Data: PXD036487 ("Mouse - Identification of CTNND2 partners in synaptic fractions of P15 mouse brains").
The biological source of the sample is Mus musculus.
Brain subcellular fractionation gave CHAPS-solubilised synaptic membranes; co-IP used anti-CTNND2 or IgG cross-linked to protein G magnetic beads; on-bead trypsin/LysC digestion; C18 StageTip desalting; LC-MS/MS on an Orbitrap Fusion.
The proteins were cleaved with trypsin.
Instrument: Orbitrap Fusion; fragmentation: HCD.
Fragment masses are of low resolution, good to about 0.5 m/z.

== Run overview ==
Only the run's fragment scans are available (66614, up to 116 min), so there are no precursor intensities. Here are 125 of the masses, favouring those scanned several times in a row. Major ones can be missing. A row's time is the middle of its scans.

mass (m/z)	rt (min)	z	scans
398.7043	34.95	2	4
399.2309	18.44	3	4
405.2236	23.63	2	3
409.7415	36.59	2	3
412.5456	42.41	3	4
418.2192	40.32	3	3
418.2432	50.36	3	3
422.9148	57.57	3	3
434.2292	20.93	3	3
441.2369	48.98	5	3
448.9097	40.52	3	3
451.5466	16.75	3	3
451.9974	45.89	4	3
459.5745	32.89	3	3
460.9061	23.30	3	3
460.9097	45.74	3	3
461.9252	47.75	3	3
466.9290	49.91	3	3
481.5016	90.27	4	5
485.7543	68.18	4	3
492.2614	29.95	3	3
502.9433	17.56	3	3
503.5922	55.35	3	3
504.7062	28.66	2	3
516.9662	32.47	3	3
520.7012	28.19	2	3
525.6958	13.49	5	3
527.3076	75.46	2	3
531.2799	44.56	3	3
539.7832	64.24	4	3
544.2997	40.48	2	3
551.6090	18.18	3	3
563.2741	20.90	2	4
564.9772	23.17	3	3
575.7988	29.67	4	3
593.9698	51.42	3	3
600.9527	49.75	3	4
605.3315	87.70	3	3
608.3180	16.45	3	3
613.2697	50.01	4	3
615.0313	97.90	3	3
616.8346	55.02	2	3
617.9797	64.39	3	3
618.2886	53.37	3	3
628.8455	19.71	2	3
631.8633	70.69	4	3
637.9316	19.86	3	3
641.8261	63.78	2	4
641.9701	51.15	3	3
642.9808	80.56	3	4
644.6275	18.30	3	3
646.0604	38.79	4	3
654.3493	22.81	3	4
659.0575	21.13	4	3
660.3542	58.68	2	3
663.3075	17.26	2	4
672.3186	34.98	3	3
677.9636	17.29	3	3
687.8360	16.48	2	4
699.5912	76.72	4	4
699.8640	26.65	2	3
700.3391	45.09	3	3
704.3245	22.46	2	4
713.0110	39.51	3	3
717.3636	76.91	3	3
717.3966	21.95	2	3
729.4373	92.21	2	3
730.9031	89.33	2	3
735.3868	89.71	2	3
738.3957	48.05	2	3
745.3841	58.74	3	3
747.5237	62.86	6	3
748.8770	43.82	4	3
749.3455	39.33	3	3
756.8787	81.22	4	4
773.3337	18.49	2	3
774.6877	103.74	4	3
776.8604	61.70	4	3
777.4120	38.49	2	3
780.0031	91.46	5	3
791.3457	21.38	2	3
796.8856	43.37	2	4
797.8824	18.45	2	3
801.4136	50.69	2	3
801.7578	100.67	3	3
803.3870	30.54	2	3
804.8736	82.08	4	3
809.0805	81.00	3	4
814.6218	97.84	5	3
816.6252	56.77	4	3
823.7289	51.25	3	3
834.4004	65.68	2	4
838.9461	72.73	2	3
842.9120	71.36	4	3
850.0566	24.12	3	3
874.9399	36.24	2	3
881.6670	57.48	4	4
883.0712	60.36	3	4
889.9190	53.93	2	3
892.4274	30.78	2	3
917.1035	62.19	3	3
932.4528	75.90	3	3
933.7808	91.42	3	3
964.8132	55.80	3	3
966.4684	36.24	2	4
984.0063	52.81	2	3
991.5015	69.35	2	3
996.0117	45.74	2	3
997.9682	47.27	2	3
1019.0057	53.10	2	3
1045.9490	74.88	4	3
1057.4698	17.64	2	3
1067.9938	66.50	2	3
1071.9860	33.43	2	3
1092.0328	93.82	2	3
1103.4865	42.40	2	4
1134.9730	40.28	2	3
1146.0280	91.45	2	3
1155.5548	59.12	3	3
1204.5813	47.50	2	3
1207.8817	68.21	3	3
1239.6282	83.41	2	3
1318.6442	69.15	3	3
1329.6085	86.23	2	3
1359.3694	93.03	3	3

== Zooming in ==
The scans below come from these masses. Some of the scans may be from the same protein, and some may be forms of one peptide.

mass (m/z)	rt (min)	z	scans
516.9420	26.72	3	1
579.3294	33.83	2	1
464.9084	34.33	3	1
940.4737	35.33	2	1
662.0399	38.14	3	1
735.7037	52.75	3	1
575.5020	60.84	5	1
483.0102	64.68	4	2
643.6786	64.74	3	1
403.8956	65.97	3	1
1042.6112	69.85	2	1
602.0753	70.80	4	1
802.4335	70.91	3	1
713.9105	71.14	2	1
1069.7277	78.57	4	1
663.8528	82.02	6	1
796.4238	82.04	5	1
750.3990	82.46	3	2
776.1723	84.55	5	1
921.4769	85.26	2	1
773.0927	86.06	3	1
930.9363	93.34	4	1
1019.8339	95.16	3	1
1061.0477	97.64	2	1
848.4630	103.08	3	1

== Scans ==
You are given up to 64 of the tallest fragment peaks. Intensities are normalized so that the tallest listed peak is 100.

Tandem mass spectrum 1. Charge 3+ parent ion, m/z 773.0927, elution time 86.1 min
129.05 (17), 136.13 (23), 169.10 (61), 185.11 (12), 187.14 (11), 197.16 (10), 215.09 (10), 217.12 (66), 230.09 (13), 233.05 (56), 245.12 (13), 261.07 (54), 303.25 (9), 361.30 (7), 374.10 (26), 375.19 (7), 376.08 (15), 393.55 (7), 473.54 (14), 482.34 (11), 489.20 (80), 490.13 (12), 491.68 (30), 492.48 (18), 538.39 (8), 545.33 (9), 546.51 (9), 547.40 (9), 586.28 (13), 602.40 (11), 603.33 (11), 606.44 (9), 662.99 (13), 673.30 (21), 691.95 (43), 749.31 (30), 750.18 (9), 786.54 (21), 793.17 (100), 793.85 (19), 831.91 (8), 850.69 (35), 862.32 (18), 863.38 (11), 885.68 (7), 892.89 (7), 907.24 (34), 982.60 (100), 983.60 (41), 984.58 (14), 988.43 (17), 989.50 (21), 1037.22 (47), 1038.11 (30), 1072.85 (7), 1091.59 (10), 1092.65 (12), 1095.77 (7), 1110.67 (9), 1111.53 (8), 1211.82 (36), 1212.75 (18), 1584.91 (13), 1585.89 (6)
Candidate sequences: {"LMPYLDPYITQPVIQIERK": "99%"}
Source protein: Phosphoinositide 3-kinase regulatory subunit 4 (Pik3r4, Q8VD65)
Fragment annotation: 129.05 = y1-H2O; 136.13 = imm. Y; 217.12 = a2; 245.12 = b2; 303.25 = y2; 545.33 = y4; 606.44 = y10(2+); 662.99 = y11(2+); 673.30 = y5; 691.95 = y17(3+); 786.54 = y6; 793.17 = y13(2+); 850.69 = y14(2+); 885.68 = y7; 907.24 = y15(2+); 982.60 = y8; 983.60 = y8 M+1; 988.43 = y16(2+); 1037.22 = y17(2+); 1092.65 = y9-H2O; 1110.67 = y9; 1211.82 = y10; 1212.75 = y10 M+1; 1584.91 = y13; 1585.89 = y13 M+1

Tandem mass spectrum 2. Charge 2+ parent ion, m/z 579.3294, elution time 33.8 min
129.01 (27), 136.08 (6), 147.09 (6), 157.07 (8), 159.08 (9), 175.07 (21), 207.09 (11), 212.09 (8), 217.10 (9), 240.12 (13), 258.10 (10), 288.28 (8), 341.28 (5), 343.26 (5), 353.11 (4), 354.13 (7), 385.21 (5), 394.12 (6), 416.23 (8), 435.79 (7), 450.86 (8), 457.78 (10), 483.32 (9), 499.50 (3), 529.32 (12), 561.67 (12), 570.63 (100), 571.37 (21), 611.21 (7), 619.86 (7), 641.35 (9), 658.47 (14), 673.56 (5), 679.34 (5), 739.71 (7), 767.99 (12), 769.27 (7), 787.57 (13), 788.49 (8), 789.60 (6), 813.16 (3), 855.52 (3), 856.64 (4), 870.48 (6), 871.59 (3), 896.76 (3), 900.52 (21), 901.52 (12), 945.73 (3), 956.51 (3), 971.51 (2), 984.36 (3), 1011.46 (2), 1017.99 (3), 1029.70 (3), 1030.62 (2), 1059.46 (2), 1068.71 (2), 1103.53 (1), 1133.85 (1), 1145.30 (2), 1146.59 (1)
Candidate sequences: {"QELEELKIR": "99%"}
Source protein: Phosphoinositide 3-kinase regulatory subunit 4 (Pik3r4, Q8VD65)
Fragment annotation: 157.07 = y1-H2O; 175.07 = y1; 240.12 = b2-H2O; 258.10 = b2; 288.28 = y2; 343.26 = a3; 353.11 = b3-H2O; 354.13 = b3-NH3; 416.23 = y3; 450.86 = y7(2+); 483.32 = b4-NH3 or b8-H2O(2+); 529.32 = y4; 570.63 = parent-H2O(2+); 611.21 = b5-H2O; 641.35 = y5-NH3; 658.47 = y5; 787.57 = y6; 788.49 = y6 M+1; 870.48 = b7; 871.59 = b7 M+1; 900.52 = y7; 901.52 = y7 M+1; 1029.70 = y8; 1030.62 = y8 M+1

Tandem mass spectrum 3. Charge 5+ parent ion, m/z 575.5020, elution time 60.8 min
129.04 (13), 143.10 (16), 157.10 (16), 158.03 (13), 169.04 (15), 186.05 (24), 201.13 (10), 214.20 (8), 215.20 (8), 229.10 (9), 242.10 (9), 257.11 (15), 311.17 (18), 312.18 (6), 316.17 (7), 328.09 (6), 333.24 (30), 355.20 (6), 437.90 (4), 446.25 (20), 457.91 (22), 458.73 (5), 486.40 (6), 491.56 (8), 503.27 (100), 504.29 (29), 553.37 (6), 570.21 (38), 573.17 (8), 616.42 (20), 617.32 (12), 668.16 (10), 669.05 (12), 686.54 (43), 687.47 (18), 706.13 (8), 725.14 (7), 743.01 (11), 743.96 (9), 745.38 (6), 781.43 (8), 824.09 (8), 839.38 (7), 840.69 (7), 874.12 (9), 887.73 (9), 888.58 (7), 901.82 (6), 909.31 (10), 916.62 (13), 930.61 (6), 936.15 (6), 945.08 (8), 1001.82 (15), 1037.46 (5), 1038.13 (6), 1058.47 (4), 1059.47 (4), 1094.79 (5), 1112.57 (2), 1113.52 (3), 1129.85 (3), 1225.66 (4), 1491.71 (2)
Candidate sequences: {"ANAVDQSHLHDSSQKGVIDLAALGITGR": "99%"}
Source protein: Phosphoinositide 3-kinase regulatory subunit 4 (Pik3r4, Q8VD65)
Fragment annotation: 129.04 = b3(2+); 157.10 = y1-H2O; 169.04 = b2-NH3; 186.05 = b2; 214.20 = y2-H2O; 229.10 = a3; 257.11 = b3; 316.17 = y3-NH3; 333.24 = y3; 446.25 = y4; 503.27 = y5; 504.29 = y5 M+1; 616.42 = y6; 687.47 = y7; 1001.82 = b19(2+); 1058.47 = b20(2+); 1094.79 = y21(2+)

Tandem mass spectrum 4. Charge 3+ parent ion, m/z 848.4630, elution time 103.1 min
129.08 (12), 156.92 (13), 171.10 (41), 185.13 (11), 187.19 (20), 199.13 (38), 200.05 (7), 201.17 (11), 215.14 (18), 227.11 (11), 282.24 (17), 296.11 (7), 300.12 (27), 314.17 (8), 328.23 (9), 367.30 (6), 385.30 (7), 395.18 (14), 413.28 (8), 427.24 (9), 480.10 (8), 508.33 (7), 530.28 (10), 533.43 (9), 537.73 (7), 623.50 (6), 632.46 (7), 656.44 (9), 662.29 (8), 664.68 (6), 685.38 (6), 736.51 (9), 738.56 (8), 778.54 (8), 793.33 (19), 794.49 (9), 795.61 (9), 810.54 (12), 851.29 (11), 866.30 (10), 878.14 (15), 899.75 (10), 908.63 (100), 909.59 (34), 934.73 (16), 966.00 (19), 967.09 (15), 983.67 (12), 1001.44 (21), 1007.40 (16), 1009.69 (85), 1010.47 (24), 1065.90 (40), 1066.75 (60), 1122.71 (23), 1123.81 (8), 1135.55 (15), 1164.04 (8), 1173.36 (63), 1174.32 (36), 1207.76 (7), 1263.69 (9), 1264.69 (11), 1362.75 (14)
Candidate sequences: {"VVTLLSDPENIVKQTLMESGITR": "99%"}
Source protein: Phosphoinositide 3-kinase regulatory subunit 4 (Pik3r4, Q8VD65)
Fragment annotation: 171.10 = a2; 199.13 = b2; 282.24 = b3-H2O; 300.12 = b3; 385.30 = a4; 395.18 = b4-H2O; 413.28 = b4; 508.33 = b5-H2O; 623.50 = y11-H2O(2+); 662.29 = y6; 738.56 = y13(2+); 793.33 = y7; 794.49 = y7 M+1; 795.61 = y14(2+); 810.54 = b15-H2O(2+); 908.63 = y16(2+); 966.00 = y17(2+); 1007.40 = y9; 1009.69 = y18(2+); 1065.90 = y19(2+); 1122.71 = y20(2+); 1135.55 = y10; 1164.04 = y21-H2O(2+); 1173.36 = y21(2+); 1263.69 = y11; 1362.75 = y12

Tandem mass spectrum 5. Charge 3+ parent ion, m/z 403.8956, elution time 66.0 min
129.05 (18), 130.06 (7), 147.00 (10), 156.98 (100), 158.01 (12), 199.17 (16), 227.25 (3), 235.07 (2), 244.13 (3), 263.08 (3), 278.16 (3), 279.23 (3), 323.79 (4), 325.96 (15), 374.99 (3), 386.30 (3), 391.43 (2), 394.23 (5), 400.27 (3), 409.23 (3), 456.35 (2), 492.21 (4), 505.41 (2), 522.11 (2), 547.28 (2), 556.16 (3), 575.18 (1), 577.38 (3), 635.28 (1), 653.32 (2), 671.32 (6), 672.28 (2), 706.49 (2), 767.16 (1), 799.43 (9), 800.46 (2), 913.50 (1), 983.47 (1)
Candidate sequences: {"LLALKDFMMK": "99%"}
Source protein: Phosphoinositide 3-kinase regulatory subunit 4 (Pik3r4, Q8VD65)
Fragment annotation: 129.05 = y1-H2O; 147.00 = y1; 199.17 = a2; 227.25 = b2; 278.16 = y2; 400.27 = y6(2+); 409.23 = y3; 492.21 = y8(2+); 556.16 = y4; 653.32 = y5-H2O; 671.32 = y5; 672.28 = y5 M+1; 799.43 = y6; 800.46 = y6 M+1; 983.47 = y8

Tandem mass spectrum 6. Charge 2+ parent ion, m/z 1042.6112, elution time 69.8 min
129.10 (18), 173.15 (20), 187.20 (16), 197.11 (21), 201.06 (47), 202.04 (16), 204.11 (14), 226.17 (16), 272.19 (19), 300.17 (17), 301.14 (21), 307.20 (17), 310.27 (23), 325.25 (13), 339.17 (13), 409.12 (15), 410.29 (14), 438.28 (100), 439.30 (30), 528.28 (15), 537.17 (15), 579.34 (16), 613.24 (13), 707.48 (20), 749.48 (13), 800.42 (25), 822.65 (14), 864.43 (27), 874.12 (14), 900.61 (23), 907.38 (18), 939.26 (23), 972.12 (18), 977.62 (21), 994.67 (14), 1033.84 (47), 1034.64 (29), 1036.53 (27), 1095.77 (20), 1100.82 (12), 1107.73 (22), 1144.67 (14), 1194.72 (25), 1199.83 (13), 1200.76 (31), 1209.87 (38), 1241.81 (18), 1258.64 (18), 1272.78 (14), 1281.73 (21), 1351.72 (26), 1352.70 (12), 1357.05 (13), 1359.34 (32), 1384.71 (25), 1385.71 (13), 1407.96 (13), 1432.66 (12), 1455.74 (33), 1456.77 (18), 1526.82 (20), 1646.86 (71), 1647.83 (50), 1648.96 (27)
Candidate sequences: {"KPVIPVVSSTVLPSTYQIR": "90%"}
Source protein: Phosphoinositide 3-kinase regulatory subunit 4 (Pik3r4, Q8VD65)
Fragment annotation: 226.17 = b2; 307.20 = b3-H2O; 325.25 = b3; 438.28 = b4; 439.30 = b4 M+1; 579.34 = y4; 864.43 = y7; 977.62 = y8; 1033.84 = parent-H2O(2+); 1107.73 = b11; 1351.72 = y12; 1352.70 = y12 M+1; 1646.86 = y15; 1647.83 = y15 M+1

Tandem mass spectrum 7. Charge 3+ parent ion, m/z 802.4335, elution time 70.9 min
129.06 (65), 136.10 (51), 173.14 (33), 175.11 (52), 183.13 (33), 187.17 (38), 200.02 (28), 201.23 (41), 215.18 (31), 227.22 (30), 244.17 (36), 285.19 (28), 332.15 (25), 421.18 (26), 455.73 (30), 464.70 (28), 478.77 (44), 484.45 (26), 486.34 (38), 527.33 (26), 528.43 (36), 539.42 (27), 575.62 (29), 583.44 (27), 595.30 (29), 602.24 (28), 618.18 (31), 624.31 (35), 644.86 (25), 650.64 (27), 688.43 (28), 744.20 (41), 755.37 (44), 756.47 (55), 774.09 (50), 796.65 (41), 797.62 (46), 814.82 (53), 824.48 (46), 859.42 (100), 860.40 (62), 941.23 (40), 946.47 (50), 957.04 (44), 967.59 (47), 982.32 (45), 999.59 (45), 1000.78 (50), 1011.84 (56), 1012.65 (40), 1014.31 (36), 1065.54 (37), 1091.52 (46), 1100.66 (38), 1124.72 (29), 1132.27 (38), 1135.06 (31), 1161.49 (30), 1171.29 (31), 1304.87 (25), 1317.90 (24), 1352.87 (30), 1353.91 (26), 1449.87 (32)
Candidate sequences: {"RNGSLLDCPPPEDPTIAQLLKK": "90%"}
Source protein: Phosphoinositide 3-kinase regulatory subunit 4 (Pik3r4, Q8VD65)
Fragment annotation: 129.06 = a1 or y1-H2O; 136.10 = b2(2+); 478.77 = b9(2+); 527.33 = b10(2+); 528.43 = b5; 575.62 = b11(2+); 756.47 = b7; 774.09 = y14(2+); 859.42 = b8; 860.40 = b8 M+1; 1011.84 = y9; 1012.65 = y9 M+1; 1352.87 = y12; 1353.91 = y12 M+1; 1449.87 = y13

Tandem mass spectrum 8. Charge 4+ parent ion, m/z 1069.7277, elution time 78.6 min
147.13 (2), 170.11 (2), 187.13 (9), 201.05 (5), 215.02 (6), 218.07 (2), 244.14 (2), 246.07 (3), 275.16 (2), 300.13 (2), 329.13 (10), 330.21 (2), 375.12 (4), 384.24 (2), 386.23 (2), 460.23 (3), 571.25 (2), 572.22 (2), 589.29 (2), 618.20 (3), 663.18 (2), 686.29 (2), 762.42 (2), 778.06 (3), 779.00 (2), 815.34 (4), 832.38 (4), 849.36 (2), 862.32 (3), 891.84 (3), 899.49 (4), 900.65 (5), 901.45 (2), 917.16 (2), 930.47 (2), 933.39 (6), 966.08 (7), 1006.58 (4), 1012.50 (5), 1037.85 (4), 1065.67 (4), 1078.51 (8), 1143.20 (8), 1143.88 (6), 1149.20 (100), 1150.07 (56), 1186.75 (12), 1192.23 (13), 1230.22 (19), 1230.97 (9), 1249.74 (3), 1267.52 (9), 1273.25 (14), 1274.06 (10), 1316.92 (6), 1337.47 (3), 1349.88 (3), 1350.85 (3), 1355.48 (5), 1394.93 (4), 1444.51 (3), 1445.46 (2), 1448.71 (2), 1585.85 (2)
Candidate sequences: {"TLNMENEPDSEEVDEATRPNGDYDTELQALHEMVQQK": "99%"}
Source protein: a variant or close relative of Phosphoinositide 3-kinase regulatory subunit 4 (Pik3r4, Q8VD65)
Fragment annotation: 147.13 = y1; 187.13 = a2; 215.02 = b2; 275.16 = y2; 329.13 = b3; 460.23 = b4; 572.22 = b5-NH3; 589.29 = b5; 762.42 = y6; 778.06 = y13(2+); 815.34 = b7-NH3; 832.38 = b7; 891.84 = y23(3+); 899.49 = y7; 917.16 = y15(2+); 1012.50 = y8; 1149.20 = y30(3+); 1186.75 = y20(2+); 1192.23 = y31(3+); 1230.22 = y32(3+); 1394.93 = y24(2+)

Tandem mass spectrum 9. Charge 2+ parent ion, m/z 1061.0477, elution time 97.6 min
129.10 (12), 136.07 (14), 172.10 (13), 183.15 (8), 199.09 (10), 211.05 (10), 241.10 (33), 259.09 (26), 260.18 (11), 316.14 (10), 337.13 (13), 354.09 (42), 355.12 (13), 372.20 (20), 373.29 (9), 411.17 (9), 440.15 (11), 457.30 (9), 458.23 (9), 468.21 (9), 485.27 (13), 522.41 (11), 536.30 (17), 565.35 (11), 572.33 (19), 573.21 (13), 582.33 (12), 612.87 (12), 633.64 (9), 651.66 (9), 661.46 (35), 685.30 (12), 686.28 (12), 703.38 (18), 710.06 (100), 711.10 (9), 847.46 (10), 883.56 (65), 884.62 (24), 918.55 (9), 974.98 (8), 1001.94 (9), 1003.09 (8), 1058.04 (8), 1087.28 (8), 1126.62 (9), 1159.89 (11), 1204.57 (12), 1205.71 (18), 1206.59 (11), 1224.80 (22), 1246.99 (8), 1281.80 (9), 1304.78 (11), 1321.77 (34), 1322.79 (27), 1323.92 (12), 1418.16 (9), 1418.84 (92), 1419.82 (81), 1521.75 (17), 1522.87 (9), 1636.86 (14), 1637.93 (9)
Candidate sequences: {"NGSLLDCPPPEDPTIAQLLK": "99%"}
Source protein: Phosphoinositide 3-kinase regulatory subunit 4 (Pik3r4, Q8VD65)
Fragment annotation: 129.10 = y1-H2O; 172.10 = b2; 241.10 = b3-H2O; 259.09 = b3; 260.18 = y2; 354.09 = b4-H2O; 372.20 = b4; 373.29 = y3; 457.30 = a5; 468.21 = b5-NH3; 485.27 = b5; 572.33 = y5 or a6; 582.33 = b6-H2O; 612.87 = y11(2+); 661.46 = y12(2+); 685.30 = b7-H2O; 703.38 = b7; 710.06 = y13(2+); 883.56 = y8; 884.62 = y8 M+1; 1224.80 = y11; 1304.78 = y12-NH3; 1321.77 = y12; 1322.79 = y12 M+1; 1418.84 = y13; 1419.82 = y13 M+1; 1521.75 = y14; 1522.87 = y14 M+1; 1636.86 = y15; 1637.93 = y15 M+1

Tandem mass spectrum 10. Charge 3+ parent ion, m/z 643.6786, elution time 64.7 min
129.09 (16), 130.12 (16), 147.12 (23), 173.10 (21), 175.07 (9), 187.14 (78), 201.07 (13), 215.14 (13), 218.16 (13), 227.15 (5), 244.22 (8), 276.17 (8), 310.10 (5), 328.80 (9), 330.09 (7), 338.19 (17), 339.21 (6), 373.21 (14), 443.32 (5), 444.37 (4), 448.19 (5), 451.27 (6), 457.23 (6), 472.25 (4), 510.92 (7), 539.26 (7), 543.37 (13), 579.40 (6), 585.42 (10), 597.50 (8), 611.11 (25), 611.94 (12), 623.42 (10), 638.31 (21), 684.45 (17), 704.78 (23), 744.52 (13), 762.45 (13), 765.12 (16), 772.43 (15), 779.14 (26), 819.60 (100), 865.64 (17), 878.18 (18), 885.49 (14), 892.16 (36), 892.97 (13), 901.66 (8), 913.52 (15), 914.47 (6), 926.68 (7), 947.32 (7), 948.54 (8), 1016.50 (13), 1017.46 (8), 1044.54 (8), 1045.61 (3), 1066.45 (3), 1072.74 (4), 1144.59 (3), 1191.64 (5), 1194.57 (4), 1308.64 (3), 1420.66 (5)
Candidate sequences: {"SIRDLVTQMINREPEK": "99%"}
Source protein: Phosphoinositide 3-kinase regulatory subunit 4 (Pik3r4, Q8VD65)
Fragment annotation: 129.09 = y1-H2O; 147.12 = y1; 173.10 = a2; 187.14 = y3(2+); 201.07 = b2; 276.17 = y2; 373.21 = y3; 457.23 = b8(2+); 472.25 = b4; 579.40 = b10(2+); 585.42 = b5; 623.42 = y10(2+); 684.45 = b6; 772.43 = y6; 779.14 = b13(2+); 885.49 = y7; 892.16 = b15(2+); 913.52 = b8; 914.47 = b8 M+1; 1016.50 = y8; 1017.46 = y8 M+1; 1044.54 = b9; 1045.61 = b9 M+1; 1144.59 = y9

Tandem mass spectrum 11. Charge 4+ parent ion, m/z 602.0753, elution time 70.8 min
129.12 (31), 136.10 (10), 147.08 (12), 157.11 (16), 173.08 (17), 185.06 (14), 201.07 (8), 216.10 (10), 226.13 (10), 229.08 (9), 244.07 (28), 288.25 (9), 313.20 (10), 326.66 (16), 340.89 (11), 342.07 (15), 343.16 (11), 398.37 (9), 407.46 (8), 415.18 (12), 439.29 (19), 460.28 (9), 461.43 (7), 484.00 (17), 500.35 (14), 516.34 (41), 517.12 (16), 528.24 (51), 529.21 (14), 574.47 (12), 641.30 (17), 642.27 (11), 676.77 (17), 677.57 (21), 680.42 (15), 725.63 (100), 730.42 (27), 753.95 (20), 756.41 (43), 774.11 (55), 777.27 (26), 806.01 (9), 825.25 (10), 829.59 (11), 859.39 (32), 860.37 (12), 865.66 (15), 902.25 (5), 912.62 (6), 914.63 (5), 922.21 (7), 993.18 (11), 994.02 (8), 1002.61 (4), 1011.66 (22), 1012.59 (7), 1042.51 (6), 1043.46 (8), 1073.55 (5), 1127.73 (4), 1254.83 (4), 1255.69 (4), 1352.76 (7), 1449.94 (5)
Same neutral mass as scan 7, in a different charge state and at about the same time. Shared peaks include scan 7's b2(2+), b5, b7, b8, y9, y12, y13 and y14(2+).
Candidate sequences: {"RNGSLLDCPPPEDPTIAQLLKK": "98%"}
Source protein: Phosphoinositide 3-kinase regulatory subunit 4 (Pik3r4, Q8VD65)
Fragment annotation: 129.12 = a1 or y1-H2O; 136.10 = b2(2+); 147.08 = y1; 407.46 = y7(2+); 415.18 = b4; 484.00 = y13(3+); 516.34 = y14(3+); 528.24 = b5; 529.21 = b5 M+1; 641.30 = b6; 676.77 = y12(2+); 725.63 = y13(2+); 753.95 = b21(3+); 756.41 = b7; 774.11 = y14(2+); 825.25 = y15(2+); 859.39 = b8; 860.37 = b8 M+1; 914.63 = y8; 1011.66 = y9; 1012.59 = y9 M+1; 1352.76 = y12; 1449.94 = y13

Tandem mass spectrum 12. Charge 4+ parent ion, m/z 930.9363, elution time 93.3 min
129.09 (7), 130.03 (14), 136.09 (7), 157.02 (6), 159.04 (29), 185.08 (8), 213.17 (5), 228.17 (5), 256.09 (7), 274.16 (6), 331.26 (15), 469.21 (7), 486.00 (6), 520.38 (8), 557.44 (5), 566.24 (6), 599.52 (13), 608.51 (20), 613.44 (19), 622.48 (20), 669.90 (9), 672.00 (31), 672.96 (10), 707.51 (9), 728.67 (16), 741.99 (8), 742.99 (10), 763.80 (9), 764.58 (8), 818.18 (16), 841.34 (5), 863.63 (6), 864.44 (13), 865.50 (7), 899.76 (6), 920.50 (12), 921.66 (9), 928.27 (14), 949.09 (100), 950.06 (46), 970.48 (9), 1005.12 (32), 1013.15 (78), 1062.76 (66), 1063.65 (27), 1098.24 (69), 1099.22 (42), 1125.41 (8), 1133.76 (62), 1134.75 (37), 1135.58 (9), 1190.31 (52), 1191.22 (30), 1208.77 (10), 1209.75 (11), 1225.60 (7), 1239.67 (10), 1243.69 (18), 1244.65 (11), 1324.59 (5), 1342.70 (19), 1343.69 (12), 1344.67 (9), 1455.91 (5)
Candidate sequences: {"LSMHPLYQSWVIAAVQGNNEVSMWDMETGDRR": "90%"}
Source protein: Phosphoinositide 3-kinase regulatory subunit 4 (Pik3r4, Q8VD65)
Fragment annotation: 136.09 = imm. Y; 159.04 = imm. W; 331.26 = y2; 469.21 = b4; 486.00 = b8(2+); 566.24 = b5; 622.48 = b10(2+); 672.00 = b11(2+); 728.67 = b12(2+); 741.99 = y12(2+); 763.80 = b13(2+); 863.63 = y14(2+); 864.44 = y7; 865.50 = y7 M+1; 920.50 = y15(2+); 949.09 = y16(2+); 970.48 = b8; 1013.15 = y17(2+); 1062.76 = y18(2+); 1098.24 = y19(2+); 1133.76 = y20(2+); 1190.31 = y21(2+); 1225.60 = b10-H2O; 1239.67 = y22(2+); 1243.69 = b10; 1244.65 = b10 M+1; 1324.59 = b11-H2O; 1342.70 = b11; 1343.69 = b11 M+1; 1455.91 = b12

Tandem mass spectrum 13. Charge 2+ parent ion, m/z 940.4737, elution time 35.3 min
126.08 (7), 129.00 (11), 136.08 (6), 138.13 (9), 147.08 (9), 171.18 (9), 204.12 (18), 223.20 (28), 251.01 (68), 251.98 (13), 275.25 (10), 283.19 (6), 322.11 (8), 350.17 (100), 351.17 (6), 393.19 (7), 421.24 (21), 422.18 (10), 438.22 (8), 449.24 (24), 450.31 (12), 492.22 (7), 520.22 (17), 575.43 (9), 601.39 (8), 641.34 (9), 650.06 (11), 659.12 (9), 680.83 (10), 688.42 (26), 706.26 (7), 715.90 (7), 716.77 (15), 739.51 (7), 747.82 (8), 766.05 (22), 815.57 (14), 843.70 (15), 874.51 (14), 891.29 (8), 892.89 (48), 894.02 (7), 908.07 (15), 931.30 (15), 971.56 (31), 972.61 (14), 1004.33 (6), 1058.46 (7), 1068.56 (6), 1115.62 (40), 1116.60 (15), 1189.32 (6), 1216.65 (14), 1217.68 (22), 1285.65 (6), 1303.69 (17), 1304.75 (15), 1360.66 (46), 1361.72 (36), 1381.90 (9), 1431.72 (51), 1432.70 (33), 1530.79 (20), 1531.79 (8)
Candidate sequences: {"SYVVAGSTGSPSVSYYKK": "99%"}
Source protein: Phosphoinositide 3-kinase regulatory subunit 4 (Pik3r4, Q8VD65)
Fragment annotation: 136.08 = imm. Y; 147.08 = y1; 223.20 = a2; 251.01 = b2; 275.25 = y2; 322.11 = a3; 350.17 = b3; 351.17 = b3 M+1; 421.24 = a4 or y3-NH3; 438.22 = y3; 449.24 = b4; 492.22 = a5; 520.22 = b5; 601.39 = y4; 680.83 = y13(2+); 688.42 = y5; 766.05 = y15(2+); 815.57 = y16(2+); 874.51 = y7; 891.29 = b10-H2O; 931.30 = parent-H2O(2+); 971.56 = y8; 972.61 = y8 M+1; 1058.46 = y9; 1115.62 = y10; 1116.60 = y10 M+1; 1216.65 = y11; 1285.65 = y12-H2O; 1303.69 = y12; 1304.75 = y12 M+1; 1360.66 = y13; 1361.72 = y13 M+1; 1431.72 = y14; 1432.70 = y14 M+1; 1530.79 = y15; 1531.79 = y15 M+1

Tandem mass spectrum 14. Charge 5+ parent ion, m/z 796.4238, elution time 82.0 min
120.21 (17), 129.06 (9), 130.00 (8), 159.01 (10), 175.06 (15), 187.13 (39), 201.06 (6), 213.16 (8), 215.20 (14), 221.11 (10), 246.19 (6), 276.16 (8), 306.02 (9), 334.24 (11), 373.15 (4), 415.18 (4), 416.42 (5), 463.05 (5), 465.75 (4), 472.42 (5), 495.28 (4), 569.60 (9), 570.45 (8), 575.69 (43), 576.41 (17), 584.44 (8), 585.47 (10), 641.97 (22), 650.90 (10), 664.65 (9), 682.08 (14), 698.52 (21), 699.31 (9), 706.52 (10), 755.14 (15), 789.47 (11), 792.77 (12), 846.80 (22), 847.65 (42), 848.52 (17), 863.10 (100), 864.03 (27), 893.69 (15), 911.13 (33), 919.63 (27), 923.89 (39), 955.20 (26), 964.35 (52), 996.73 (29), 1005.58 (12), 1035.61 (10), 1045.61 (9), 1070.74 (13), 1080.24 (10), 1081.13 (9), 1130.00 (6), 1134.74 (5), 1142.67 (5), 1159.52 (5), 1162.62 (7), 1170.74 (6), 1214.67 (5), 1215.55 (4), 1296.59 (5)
Candidate sequences: {"RGPESLPVGHHDIITDIATFQTTQGFIVTASRDGIVK isolated at M+1": "90%"}
Source protein: Phosphoinositide 3-kinase regulatory subunit 4 (Pik3r4, Q8VD65)
Fragment annotation: 120.21 = imm. F; 129.06 = a1 or y1-H2O; 221.11 = b4(2+); 246.19 = y2; 416.42 = y4; 584.44 = b11(2+); 641.97 = b12(2+); 682.08 = y13(2+); 698.52 = b13(2+); 755.14 = b14(2+); 792.77 = parent-H2O(5+); 863.10 = b16(2+); 911.13 = y17(2+); 919.63 = b17(2+); 955.20 = b18(2+); 996.73 = b19-H2O(2+); 1005.58 = b19(2+); 1045.61 = y10; 1070.74 = y20(2+)

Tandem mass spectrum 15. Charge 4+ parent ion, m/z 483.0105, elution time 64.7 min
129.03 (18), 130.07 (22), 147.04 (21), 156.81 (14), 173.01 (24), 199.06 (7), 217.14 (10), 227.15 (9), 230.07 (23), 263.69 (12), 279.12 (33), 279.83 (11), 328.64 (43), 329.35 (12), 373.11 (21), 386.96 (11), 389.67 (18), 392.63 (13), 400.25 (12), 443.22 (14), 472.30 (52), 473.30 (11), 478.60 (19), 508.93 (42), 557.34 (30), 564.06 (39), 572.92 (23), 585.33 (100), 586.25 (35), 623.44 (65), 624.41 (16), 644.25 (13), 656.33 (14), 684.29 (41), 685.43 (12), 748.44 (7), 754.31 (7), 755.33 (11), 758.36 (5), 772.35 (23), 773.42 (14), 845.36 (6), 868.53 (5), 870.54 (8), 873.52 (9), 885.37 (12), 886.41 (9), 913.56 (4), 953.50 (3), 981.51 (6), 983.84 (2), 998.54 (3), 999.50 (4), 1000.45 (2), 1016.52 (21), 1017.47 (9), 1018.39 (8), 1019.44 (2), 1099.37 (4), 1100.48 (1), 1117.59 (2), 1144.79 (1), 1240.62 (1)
The same neutral mass as scan 10, in a different charge state and at about the same time. Recurring here: that scan's b6, b8, y1, y3, y6, y7, y8 and y10(2+).
Candidate sequences: {"SIRDLVTQMINREPEK": "99%"}
Source protein: Phosphoinositide 3-kinase regulatory subunit 4 (Pik3r4, Q8VD65)
Fragment annotation: 129.03 = y1-H2O; 130.07 = y1-NH3; 147.04 = y1; 173.01 = a2; 373.11 = y3; 386.96 = y6(2+); 472.30 = b4; 473.30 = b4 M+1; 478.60 = parent-H2O(4+); 508.93 = y8(2+); 557.34 = a5; 572.92 = y9(2+); 585.33 = b5; 586.25 = b5 M+1; 623.44 = y10(2+); 656.33 = a6; 684.29 = b6; 685.43 = b6 M+1; 754.31 = y6-H2O; 755.33 = y6-NH3; 772.35 = y6; 773.42 = y6 M+1; 868.53 = y7-NH3; 885.37 = y7; 913.56 = b8; 998.54 = y8-H2O; 999.50 = y8-NH3; 1000.45 = y8-NH3 M+1; 1016.52 = y8; 1017.47 = y8 M+1

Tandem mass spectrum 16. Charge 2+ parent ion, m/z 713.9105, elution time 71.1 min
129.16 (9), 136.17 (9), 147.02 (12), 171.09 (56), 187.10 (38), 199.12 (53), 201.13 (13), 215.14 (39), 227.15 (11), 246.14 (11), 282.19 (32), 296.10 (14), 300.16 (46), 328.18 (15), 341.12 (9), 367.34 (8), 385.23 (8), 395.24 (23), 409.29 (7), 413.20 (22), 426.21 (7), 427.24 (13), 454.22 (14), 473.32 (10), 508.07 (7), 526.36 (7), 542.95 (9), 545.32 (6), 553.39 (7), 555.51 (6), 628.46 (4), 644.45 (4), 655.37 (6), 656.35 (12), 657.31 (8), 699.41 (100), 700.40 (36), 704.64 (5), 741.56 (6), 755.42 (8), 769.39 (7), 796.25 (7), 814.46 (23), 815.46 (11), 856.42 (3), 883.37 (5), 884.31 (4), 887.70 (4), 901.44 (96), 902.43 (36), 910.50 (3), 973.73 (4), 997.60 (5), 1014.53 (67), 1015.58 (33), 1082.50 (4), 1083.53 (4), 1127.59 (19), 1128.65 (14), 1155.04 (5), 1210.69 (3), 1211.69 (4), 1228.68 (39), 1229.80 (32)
Relative to scan 4, this peptide measures about 1116.56 Da lighter. Shared peaks include that scan's b2, b3 and b4. Moved by the same mass: scan 4's y11 to 147.02 (y1 here), y12 to 246.14 (y2 here).
Candidate sequences: {"VVTLLSDPENIVK": "99%"}
Source protein: Phosphoinositide 3-kinase regulatory subunit 4 (Pik3r4, Q8VD65)
Fragment annotation: 129.16 = y1-H2O; 147.02 = y1; 171.09 = a2; 199.12 = b2; 246.14 = y2; 282.19 = b3-H2O; 300.16 = b3; 341.12 = y6-H2O(2+) or y3-H2O; 385.23 = a4; 395.24 = b4-H2O; 413.20 = b4; 473.32 = y4; 526.36 = b5; 655.37 = y12-H2O(2+); 699.41 = y6; 700.40 = y6 M+1; 814.46 = y7; 815.46 = y7 M+1; 883.37 = y8-H2O; 901.44 = y8; 902.43 = y8 M+1; 997.60 = y9-NH3; 1014.53 = y9; 1015.58 = y9 M+1; 1127.59 = y10; 1128.65 = y10 M+1; 1210.69 = y11-H2O; 1211.69 = y11-NH3; 1228.68 = y11; 1229.80 = y11 M+1

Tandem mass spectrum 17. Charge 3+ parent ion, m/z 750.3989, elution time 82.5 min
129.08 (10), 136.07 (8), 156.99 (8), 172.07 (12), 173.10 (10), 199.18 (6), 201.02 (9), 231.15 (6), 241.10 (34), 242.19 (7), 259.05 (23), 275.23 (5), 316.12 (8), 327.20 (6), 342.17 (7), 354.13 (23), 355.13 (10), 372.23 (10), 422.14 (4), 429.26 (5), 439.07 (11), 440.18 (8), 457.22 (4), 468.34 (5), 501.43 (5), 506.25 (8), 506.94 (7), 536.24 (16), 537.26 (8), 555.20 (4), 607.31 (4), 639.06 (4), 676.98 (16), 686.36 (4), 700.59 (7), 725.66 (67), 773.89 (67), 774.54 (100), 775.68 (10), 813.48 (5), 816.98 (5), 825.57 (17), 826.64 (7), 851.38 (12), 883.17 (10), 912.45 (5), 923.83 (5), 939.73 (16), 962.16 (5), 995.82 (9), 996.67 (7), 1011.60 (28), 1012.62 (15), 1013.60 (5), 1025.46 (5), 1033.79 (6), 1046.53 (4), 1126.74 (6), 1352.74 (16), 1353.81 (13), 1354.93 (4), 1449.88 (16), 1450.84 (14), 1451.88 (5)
Against scan 9, this peptide measures about 128.09 Da heavier. Shared peaks include scan 9's b2, b3 and b4. Shifted by that mass, divided by the ion's charge: scan 9's y3 to 501.43 (y4 here), y8 to 1011.60 (y9 here), y11 to 1352.74 (y12 here), y11(2+) to 676.98 (y12(2+) here), y12 to 1449.88 (y13 here).
Candidate sequences: {"NGSLLDCPPPEDPTIAQLLKK": "99%"}
Source protein: Phosphoinositide 3-kinase regulatory subunit 4 (Pik3r4, Q8VD65)
Fragment annotation: 129.08 = y1-H2O; 172.07 = b2; 231.15 = a3; 241.10 = b3-H2O; 259.05 = b3; 275.23 = y2; 354.13 = b4-H2O; 372.23 = b4; 457.22 = a5; 501.43 = y4; 506.25 = y9(2+); 676.98 = y12(2+); 686.36 = b7-NH3; 700.59 = y6; 725.66 = y13(2+); 773.89 = y14(2+); 813.48 = y7; 825.57 = y15(2+); 883.17 = y16(2+); 939.73 = y17(2+); 995.82 = y18(2+); 1011.60 = y9; 1012.62 = y9 M+1; 1126.74 = y10; 1352.74 = y12; 1353.81 = y12 M+1; 1449.88 = y13; 1450.84 = y13 M+1

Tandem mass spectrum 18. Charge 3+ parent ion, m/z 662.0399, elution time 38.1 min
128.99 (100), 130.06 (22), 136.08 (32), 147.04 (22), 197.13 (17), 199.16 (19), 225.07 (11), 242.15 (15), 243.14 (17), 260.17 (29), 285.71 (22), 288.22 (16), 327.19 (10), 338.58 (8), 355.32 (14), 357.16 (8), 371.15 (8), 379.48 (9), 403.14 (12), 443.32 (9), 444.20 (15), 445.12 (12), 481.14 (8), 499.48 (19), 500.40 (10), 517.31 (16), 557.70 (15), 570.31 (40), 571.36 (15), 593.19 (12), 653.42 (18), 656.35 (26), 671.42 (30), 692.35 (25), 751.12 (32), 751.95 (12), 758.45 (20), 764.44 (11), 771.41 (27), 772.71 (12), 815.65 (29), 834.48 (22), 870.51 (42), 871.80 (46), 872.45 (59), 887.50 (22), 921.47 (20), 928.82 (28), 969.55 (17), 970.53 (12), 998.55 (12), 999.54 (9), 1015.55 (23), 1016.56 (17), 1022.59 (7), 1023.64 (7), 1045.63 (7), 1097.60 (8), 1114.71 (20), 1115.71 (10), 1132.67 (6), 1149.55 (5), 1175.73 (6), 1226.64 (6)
Candidate sequences: {"KIIEGTEVVQEIQNKQK": "99%"}
Source protein: Phosphoinositide 3-kinase regulatory subunit 4 (Pik3r4, Q8VD65)
Fragment annotation: 147.04 = y1; 242.15 = b2; 243.14 = b4(2+); 327.19 = a3; 355.32 = b3; 403.14 = y3; 444.20 = y7(2+); 517.31 = y4; 557.70 = y9(2+); 656.35 = parent-H2O(3+); 671.42 = y11(2+); 751.12 = y13(2+); 758.45 = y6; 771.41 = b7; 815.65 = y14(2+); 870.51 = b8; 872.45 = y15(2+); 887.50 = y7; 928.82 = y16(2+); 969.55 = b9; 970.53 = b9 M+1; 998.55 = y8-NH3; 999.54 = y8-NH3 M+1; 1015.55 = y8; 1016.56 = y8 M+1; 1097.60 = b10; 1114.71 = y9; 1115.71 = y9 M+1; 1226.64 = b11

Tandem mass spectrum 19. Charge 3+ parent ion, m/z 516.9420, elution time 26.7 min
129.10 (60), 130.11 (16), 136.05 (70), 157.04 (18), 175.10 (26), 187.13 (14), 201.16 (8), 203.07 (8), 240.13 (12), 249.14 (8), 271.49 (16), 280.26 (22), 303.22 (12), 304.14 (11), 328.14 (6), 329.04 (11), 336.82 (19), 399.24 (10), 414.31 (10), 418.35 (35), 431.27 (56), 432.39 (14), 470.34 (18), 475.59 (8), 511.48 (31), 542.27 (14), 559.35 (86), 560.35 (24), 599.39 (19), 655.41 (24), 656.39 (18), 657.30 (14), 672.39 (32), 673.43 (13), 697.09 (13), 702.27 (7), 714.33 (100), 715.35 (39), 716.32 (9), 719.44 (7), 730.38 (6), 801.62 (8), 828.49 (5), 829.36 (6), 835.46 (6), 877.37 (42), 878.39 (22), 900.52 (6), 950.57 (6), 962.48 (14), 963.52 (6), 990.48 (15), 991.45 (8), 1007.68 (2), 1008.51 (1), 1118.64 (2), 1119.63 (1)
Candidate sequences: {"RLEAEDYLKQQR": "99%"}
Source protein: Phosphoinositide 3-kinase regulatory subunit 4 (Pik3r4, Q8VD65)
Fragment annotation: 129.10 = a1; 136.05 = imm. Y; 157.04 = y1-H2O; 175.10 = y1; 280.26 = y4(2+); 303.22 = y2; 336.82 = y5(2+); 399.24 = b3; 418.35 = y6(2+); 431.27 = y3; 432.39 = y3 M+1; 470.34 = b4; 475.59 = y7(2+); 542.27 = y4-NH3; 559.35 = y4; 560.35 = y4 M+1; 599.39 = b5; 655.41 = y5-NH3; 672.39 = y5; 673.43 = y5 M+1; 697.09 = y11(2+); 714.33 = b6; 715.35 = b6 M+1; 835.46 = y6; 877.37 = b7; 878.39 = b7 M+1; 950.57 = y7; 990.48 = b8; 991.45 = b8 M+1; 1118.64 = b9; 1119.63 = b9 M+1

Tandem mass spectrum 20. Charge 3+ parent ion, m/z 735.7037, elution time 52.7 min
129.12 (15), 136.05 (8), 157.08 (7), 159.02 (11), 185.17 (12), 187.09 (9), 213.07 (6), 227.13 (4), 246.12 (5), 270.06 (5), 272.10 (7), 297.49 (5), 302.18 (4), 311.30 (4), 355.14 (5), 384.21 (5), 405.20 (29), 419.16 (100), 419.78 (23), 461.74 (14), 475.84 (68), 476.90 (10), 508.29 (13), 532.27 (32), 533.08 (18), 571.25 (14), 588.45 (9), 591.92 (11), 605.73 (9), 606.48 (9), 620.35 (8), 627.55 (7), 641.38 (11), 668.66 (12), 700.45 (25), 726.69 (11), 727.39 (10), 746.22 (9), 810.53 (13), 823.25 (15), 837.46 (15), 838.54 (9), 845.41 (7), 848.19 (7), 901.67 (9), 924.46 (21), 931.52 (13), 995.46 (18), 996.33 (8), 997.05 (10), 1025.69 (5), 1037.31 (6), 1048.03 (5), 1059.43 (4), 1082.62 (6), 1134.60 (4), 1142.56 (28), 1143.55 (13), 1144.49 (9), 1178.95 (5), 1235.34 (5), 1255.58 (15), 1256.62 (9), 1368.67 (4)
Candidate sequences: {"IRVSDEHLLFATCSNDGTVK": "99%"}
Source protein: Phosphoinositide 3-kinase regulatory subunit 4 (Pik3r4, Q8VD65)
Fragment annotation: 129.12 = y1-H2O; 185.17 = b3(2+); 246.12 = y2; 419.16 = b7(2+); 461.74 = b12(3+); 475.84 = b8(2+); 532.27 = b9(2+); 571.25 = b5; 605.73 = b10(2+); 641.38 = b11(2+); 700.45 = b6; 823.25 = y8; 837.46 = b7; 838.54 = b7 M+1; 901.67 = b16(2+); 924.46 = y9; 995.46 = y10; 996.33 = y10 M+1; 1142.56 = y11; 1143.55 = y11 M+1; 1255.58 = y12; 1256.62 = y12 M+1; 1368.67 = y13

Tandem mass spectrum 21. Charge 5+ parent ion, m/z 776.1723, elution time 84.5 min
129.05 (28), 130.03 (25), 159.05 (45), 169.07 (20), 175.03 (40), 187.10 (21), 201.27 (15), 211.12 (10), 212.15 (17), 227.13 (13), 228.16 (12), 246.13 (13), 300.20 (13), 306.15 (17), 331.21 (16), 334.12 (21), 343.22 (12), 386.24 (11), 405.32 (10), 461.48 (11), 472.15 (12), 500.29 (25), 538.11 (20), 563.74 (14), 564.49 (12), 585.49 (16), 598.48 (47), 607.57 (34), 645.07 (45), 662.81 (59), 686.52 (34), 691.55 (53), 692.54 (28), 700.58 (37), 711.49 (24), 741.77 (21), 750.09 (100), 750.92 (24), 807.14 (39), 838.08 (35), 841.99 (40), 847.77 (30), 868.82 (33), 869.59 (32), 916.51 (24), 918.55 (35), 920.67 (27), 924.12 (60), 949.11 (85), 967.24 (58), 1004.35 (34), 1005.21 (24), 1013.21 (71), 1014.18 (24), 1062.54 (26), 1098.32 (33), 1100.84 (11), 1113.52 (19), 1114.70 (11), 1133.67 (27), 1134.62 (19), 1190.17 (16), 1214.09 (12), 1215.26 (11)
Relative to scan 12, this peptide measures about 156.11 Da heavier. Recurring here: that scan's y2, y15(2+), y16(2+), y17(2+), y18(2+), y19(2+) and y21(2+). Moved by the same mass, divided by the ion's charge: that scan's b8(2+) to 563.74 (b9(2+) here), b10(2+) to 700.58 (b11(2+) here), b11(2+) to 750.09 (b12(2+) here), b13(2+) to 841.99 (b14(2+) here).
Candidate sequences: {"RLSMHPLYQSWVIAAVQGNNEVSMWDMETGDRR": "99%"}
Source protein: Phosphoinositide 3-kinase regulatory subunit 4 (Pik3r4, Q8VD65)
Fragment annotation: 129.05 = a1; 159.05 = imm. W; 175.03 = y1; 331.21 = y2; 563.74 = b9(2+); 607.57 = b10(2+); 700.58 = b11(2+); 750.09 = b12(2+); 841.99 = b14(2+); 920.67 = y15(2+); 949.11 = y16(2+); 967.24 = b25(3+); 1013.21 = y17(2+); 1062.54 = y18(2+); 1098.32 = y19(2+); 1133.67 = y20(2+) or b20(2+); 1190.17 = y21(2+)

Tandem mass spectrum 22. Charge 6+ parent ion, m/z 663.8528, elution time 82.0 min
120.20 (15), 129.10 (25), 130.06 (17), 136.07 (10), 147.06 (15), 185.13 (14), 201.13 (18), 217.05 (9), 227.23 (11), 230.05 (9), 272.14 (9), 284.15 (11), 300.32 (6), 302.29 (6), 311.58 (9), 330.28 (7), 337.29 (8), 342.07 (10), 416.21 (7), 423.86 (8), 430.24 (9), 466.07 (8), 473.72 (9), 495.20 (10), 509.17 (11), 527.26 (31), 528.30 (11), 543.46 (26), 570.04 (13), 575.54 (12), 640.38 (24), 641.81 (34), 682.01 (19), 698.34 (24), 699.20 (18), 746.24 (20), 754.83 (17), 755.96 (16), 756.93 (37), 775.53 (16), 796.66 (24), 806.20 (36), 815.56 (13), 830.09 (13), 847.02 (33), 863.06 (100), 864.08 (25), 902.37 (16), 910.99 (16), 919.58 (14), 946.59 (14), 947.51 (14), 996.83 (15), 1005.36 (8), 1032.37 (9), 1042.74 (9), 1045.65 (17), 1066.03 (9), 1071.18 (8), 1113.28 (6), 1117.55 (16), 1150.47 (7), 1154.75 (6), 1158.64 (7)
Candidate sequences: {"RGPESLPVGHHDIITDIATFQTTQGFIVTASRDGIVK isolated at M+1": "85%", "none of these": "15%"}
Source protein: Phosphoinositide 3-kinase regulatory subunit 4 (Pik3r4, Q8VD65)
Fragment annotation: 120.20 = imm. F; 129.10 = a1 or y1-H2O; 147.06 = y1; 416.21 = y4; 527.26 = b5; 528.30 = b5 M+1; 640.38 = b6; 641.81 = b12(2+); 682.01 = y13(2+); 698.34 = b13(2+); 830.09 = b23(3+); 847.02 = y16(2+); 863.06 = b16(2+); 919.58 = b17(2+); 946.59 = y9; 1045.65 = y10; 1113.28 = y31(3+); 1150.47 = b11-NH3; 1158.64 = y11

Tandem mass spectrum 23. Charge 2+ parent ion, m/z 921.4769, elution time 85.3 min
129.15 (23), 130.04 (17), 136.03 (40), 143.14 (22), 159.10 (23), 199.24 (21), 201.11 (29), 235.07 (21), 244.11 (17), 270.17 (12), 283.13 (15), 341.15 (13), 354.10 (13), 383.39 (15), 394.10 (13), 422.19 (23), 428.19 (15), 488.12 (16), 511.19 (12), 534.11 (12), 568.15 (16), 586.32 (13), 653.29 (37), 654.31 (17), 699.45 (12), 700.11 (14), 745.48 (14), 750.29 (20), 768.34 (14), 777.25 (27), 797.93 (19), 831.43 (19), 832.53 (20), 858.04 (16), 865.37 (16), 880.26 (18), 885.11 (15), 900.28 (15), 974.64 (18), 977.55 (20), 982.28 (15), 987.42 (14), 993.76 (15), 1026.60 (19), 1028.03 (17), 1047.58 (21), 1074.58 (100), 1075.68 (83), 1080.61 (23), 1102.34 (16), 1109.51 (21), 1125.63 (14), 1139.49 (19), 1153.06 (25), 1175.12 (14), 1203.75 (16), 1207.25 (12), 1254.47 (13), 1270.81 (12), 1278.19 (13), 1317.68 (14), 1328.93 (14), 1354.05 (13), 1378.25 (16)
Candidate sequences: {"SM(ox)FGSLEPPNIPQALPK": "99%"}
Source protein: Phosphoinositide 3-kinase regulatory subunit 4 (Pik3r4, Q8VD65)
Fragment annotation: 129.15 = y1-H2O; 235.07 = b2; 244.11 = y2; 354.10 = a3; 428.19 = y4; 653.29 = y6; 654.31 = y6 M+1; 750.29 = b7-H2O; 768.34 = b7; 865.37 = b8; 977.55 = y9; 1074.58 = y10; 1075.68 = y10 M+1; 1203.75 = y11

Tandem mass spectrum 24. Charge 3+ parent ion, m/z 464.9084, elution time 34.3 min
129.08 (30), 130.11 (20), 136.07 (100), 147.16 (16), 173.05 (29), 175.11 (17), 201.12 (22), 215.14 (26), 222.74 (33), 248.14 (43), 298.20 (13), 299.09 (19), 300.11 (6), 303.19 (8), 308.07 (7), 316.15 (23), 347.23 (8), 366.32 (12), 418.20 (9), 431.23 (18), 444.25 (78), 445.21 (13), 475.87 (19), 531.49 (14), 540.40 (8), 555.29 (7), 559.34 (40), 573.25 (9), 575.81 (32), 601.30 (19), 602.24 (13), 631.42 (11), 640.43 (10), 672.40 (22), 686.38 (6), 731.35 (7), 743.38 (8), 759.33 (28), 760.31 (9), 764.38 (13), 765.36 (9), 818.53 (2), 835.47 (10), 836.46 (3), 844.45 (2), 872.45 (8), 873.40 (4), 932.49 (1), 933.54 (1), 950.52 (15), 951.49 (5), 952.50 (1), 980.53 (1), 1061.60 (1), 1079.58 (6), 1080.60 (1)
Compared with scan 19, the neutral mass is about 156.10 Da lighter. Shared peaks include scan 19's y1, y2, y3, y4, y5, y6, y7 and y7(2+).
Candidate sequences: {"LEAEDYLKQQR": "99%"}
Source protein: Phosphoinositide 3-kinase regulatory subunit 4 (Pik3r4, Q8VD65)
Fragment annotation: 136.07 = imm. Y; 175.11 = y1; 215.14 = a2; 303.19 = y2; 431.23 = y3; 475.87 = y7(2+); 531.49 = y8-H2O(2+); 540.40 = y8(2+); 559.34 = y4; 575.81 = y9(2+); 631.42 = y10-H2O(2+); 640.43 = y10(2+); 672.40 = y5; 818.53 = y6-NH3; 835.47 = y6; 836.46 = y6 M+1; 950.52 = y7; 951.49 = y7 M+1; 1079.58 = y8; 1080.60 = y8 M+1

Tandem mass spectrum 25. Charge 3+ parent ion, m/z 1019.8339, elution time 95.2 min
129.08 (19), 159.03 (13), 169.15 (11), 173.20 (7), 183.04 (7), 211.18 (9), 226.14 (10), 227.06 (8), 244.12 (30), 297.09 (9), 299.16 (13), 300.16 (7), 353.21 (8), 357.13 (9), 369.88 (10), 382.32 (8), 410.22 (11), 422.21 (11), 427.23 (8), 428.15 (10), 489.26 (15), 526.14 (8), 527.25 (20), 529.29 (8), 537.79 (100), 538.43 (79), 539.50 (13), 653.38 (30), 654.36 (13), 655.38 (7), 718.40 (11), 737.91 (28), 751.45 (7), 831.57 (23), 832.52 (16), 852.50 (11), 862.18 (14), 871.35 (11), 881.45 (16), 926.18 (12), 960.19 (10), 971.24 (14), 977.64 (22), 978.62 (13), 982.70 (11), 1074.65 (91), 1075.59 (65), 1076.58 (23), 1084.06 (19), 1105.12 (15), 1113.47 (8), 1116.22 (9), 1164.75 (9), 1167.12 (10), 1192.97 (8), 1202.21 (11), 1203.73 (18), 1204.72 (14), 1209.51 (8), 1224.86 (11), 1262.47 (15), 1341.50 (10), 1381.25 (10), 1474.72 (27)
Candidate sequences: {"QDSNVNEEWKSMFGSLEPPNIPQALPK isolated at M+2": "90%"}
Source protein: Phosphoinositide 3-kinase regulatory subunit 4 (Pik3r4, Q8VD65)
Fragment annotation: 129.08 = y1-H2O; 159.03 = imm. W; 226.14 = b2-H2O or y2-H2O; 244.12 = b2 or y2; 357.13 = y3; 410.22 = y4-H2O; 427.23 = b4-H2O; 428.15 = b4-NH3; 526.14 = b5-H2O; 527.25 = b5-NH3; 537.79 = y10(2+); 653.38 = y6; 654.36 = y6 M+1; 871.35 = y23(3+); 977.64 = y9; 978.62 = y9 M+1; 1074.65 = y10; 1075.59 = y10 M+1; 1202.21 = b21(2+); 1203.73 = y11; 1204.72 = y11 M+1

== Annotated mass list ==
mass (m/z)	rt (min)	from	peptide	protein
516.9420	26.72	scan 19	RLEAEDYLKQQR	Pik3r4
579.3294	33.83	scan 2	QELEELKIR	Pik3r4
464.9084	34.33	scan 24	LEAEDYLKQQR	Pik3r4
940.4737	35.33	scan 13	SYVVAGSTGSPSVSYYKK	Pik3r4
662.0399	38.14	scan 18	KIIEGTEVVQEIQNKQK	Pik3r4
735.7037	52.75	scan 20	IRVSDEHLLFATCSNDGTVK	Pik3r4
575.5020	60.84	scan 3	ANAVDQSHLHDSSQKGVIDLAALGITGR	Pik3r4
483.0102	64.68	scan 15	SIRDLVTQMINREPEK	Pik3r4
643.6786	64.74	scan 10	SIRDLVTQMINREPEK	Pik3r4
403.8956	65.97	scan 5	LLALKDFMMK	Pik3r4
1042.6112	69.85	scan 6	KPVIPVVSSTVLPSTYQIR	Pik3r4
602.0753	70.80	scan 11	RNGSLLDCPPPEDPTIAQLLKK	Pik3r4
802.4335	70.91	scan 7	RNGSLLDCPPPEDPTIAQLLKK	Pik3r4
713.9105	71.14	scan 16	VVTLLSDPENIVK	Pik3r4
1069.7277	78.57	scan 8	TLNMENEPDSEEVDEATRPNGDYDTELQALHEMVQQK	a variant or close relative of Pik3r4
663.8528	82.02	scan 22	RGPESLPVGHHDIITDIATFQTTQGFIVTASRDGIVK isolated at M+1	Pik3r4
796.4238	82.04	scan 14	RGPESLPVGHHDIITDIATFQTTQGFIVTASRDGIVK isolated at M+1	Pik3r4
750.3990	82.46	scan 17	NGSLLDCPPPEDPTIAQLLKK	Pik3r4
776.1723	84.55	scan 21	RLSMHPLYQSWVIAAVQGNNEVSMWDMETGDRR	Pik3r4
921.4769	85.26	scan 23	SM(ox)FGSLEPPNIPQALPK	Pik3r4
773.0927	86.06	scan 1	LMPYLDPYITQPVIQIERK	Pik3r4
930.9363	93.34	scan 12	LSMHPLYQSWVIAAVQGNNEVSMWDMETGDRR	Pik3r4
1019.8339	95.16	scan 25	QDSNVNEEWKSMFGSLEPPNIPQALPK isolated at M+2	Pik3r4
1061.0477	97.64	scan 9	NGSLLDCPPPEDPTIAQLLK	Pik3r4
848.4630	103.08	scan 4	VVTLLSDPENIVKQTLMESGITR	Pik3r4

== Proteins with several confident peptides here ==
- Scans 1, 2, 3, 4, 5, 6, 7, 8, 9, 10, 11, 12, 13, 14, 15, 16, 17, 18, 19, 20, 21, 22, 23, 24 and 25: 22 peptides of Phosphoinositide 3-kinase regulatory subunit 4 (Pik3r4, Q8VD65) or of its close relatives.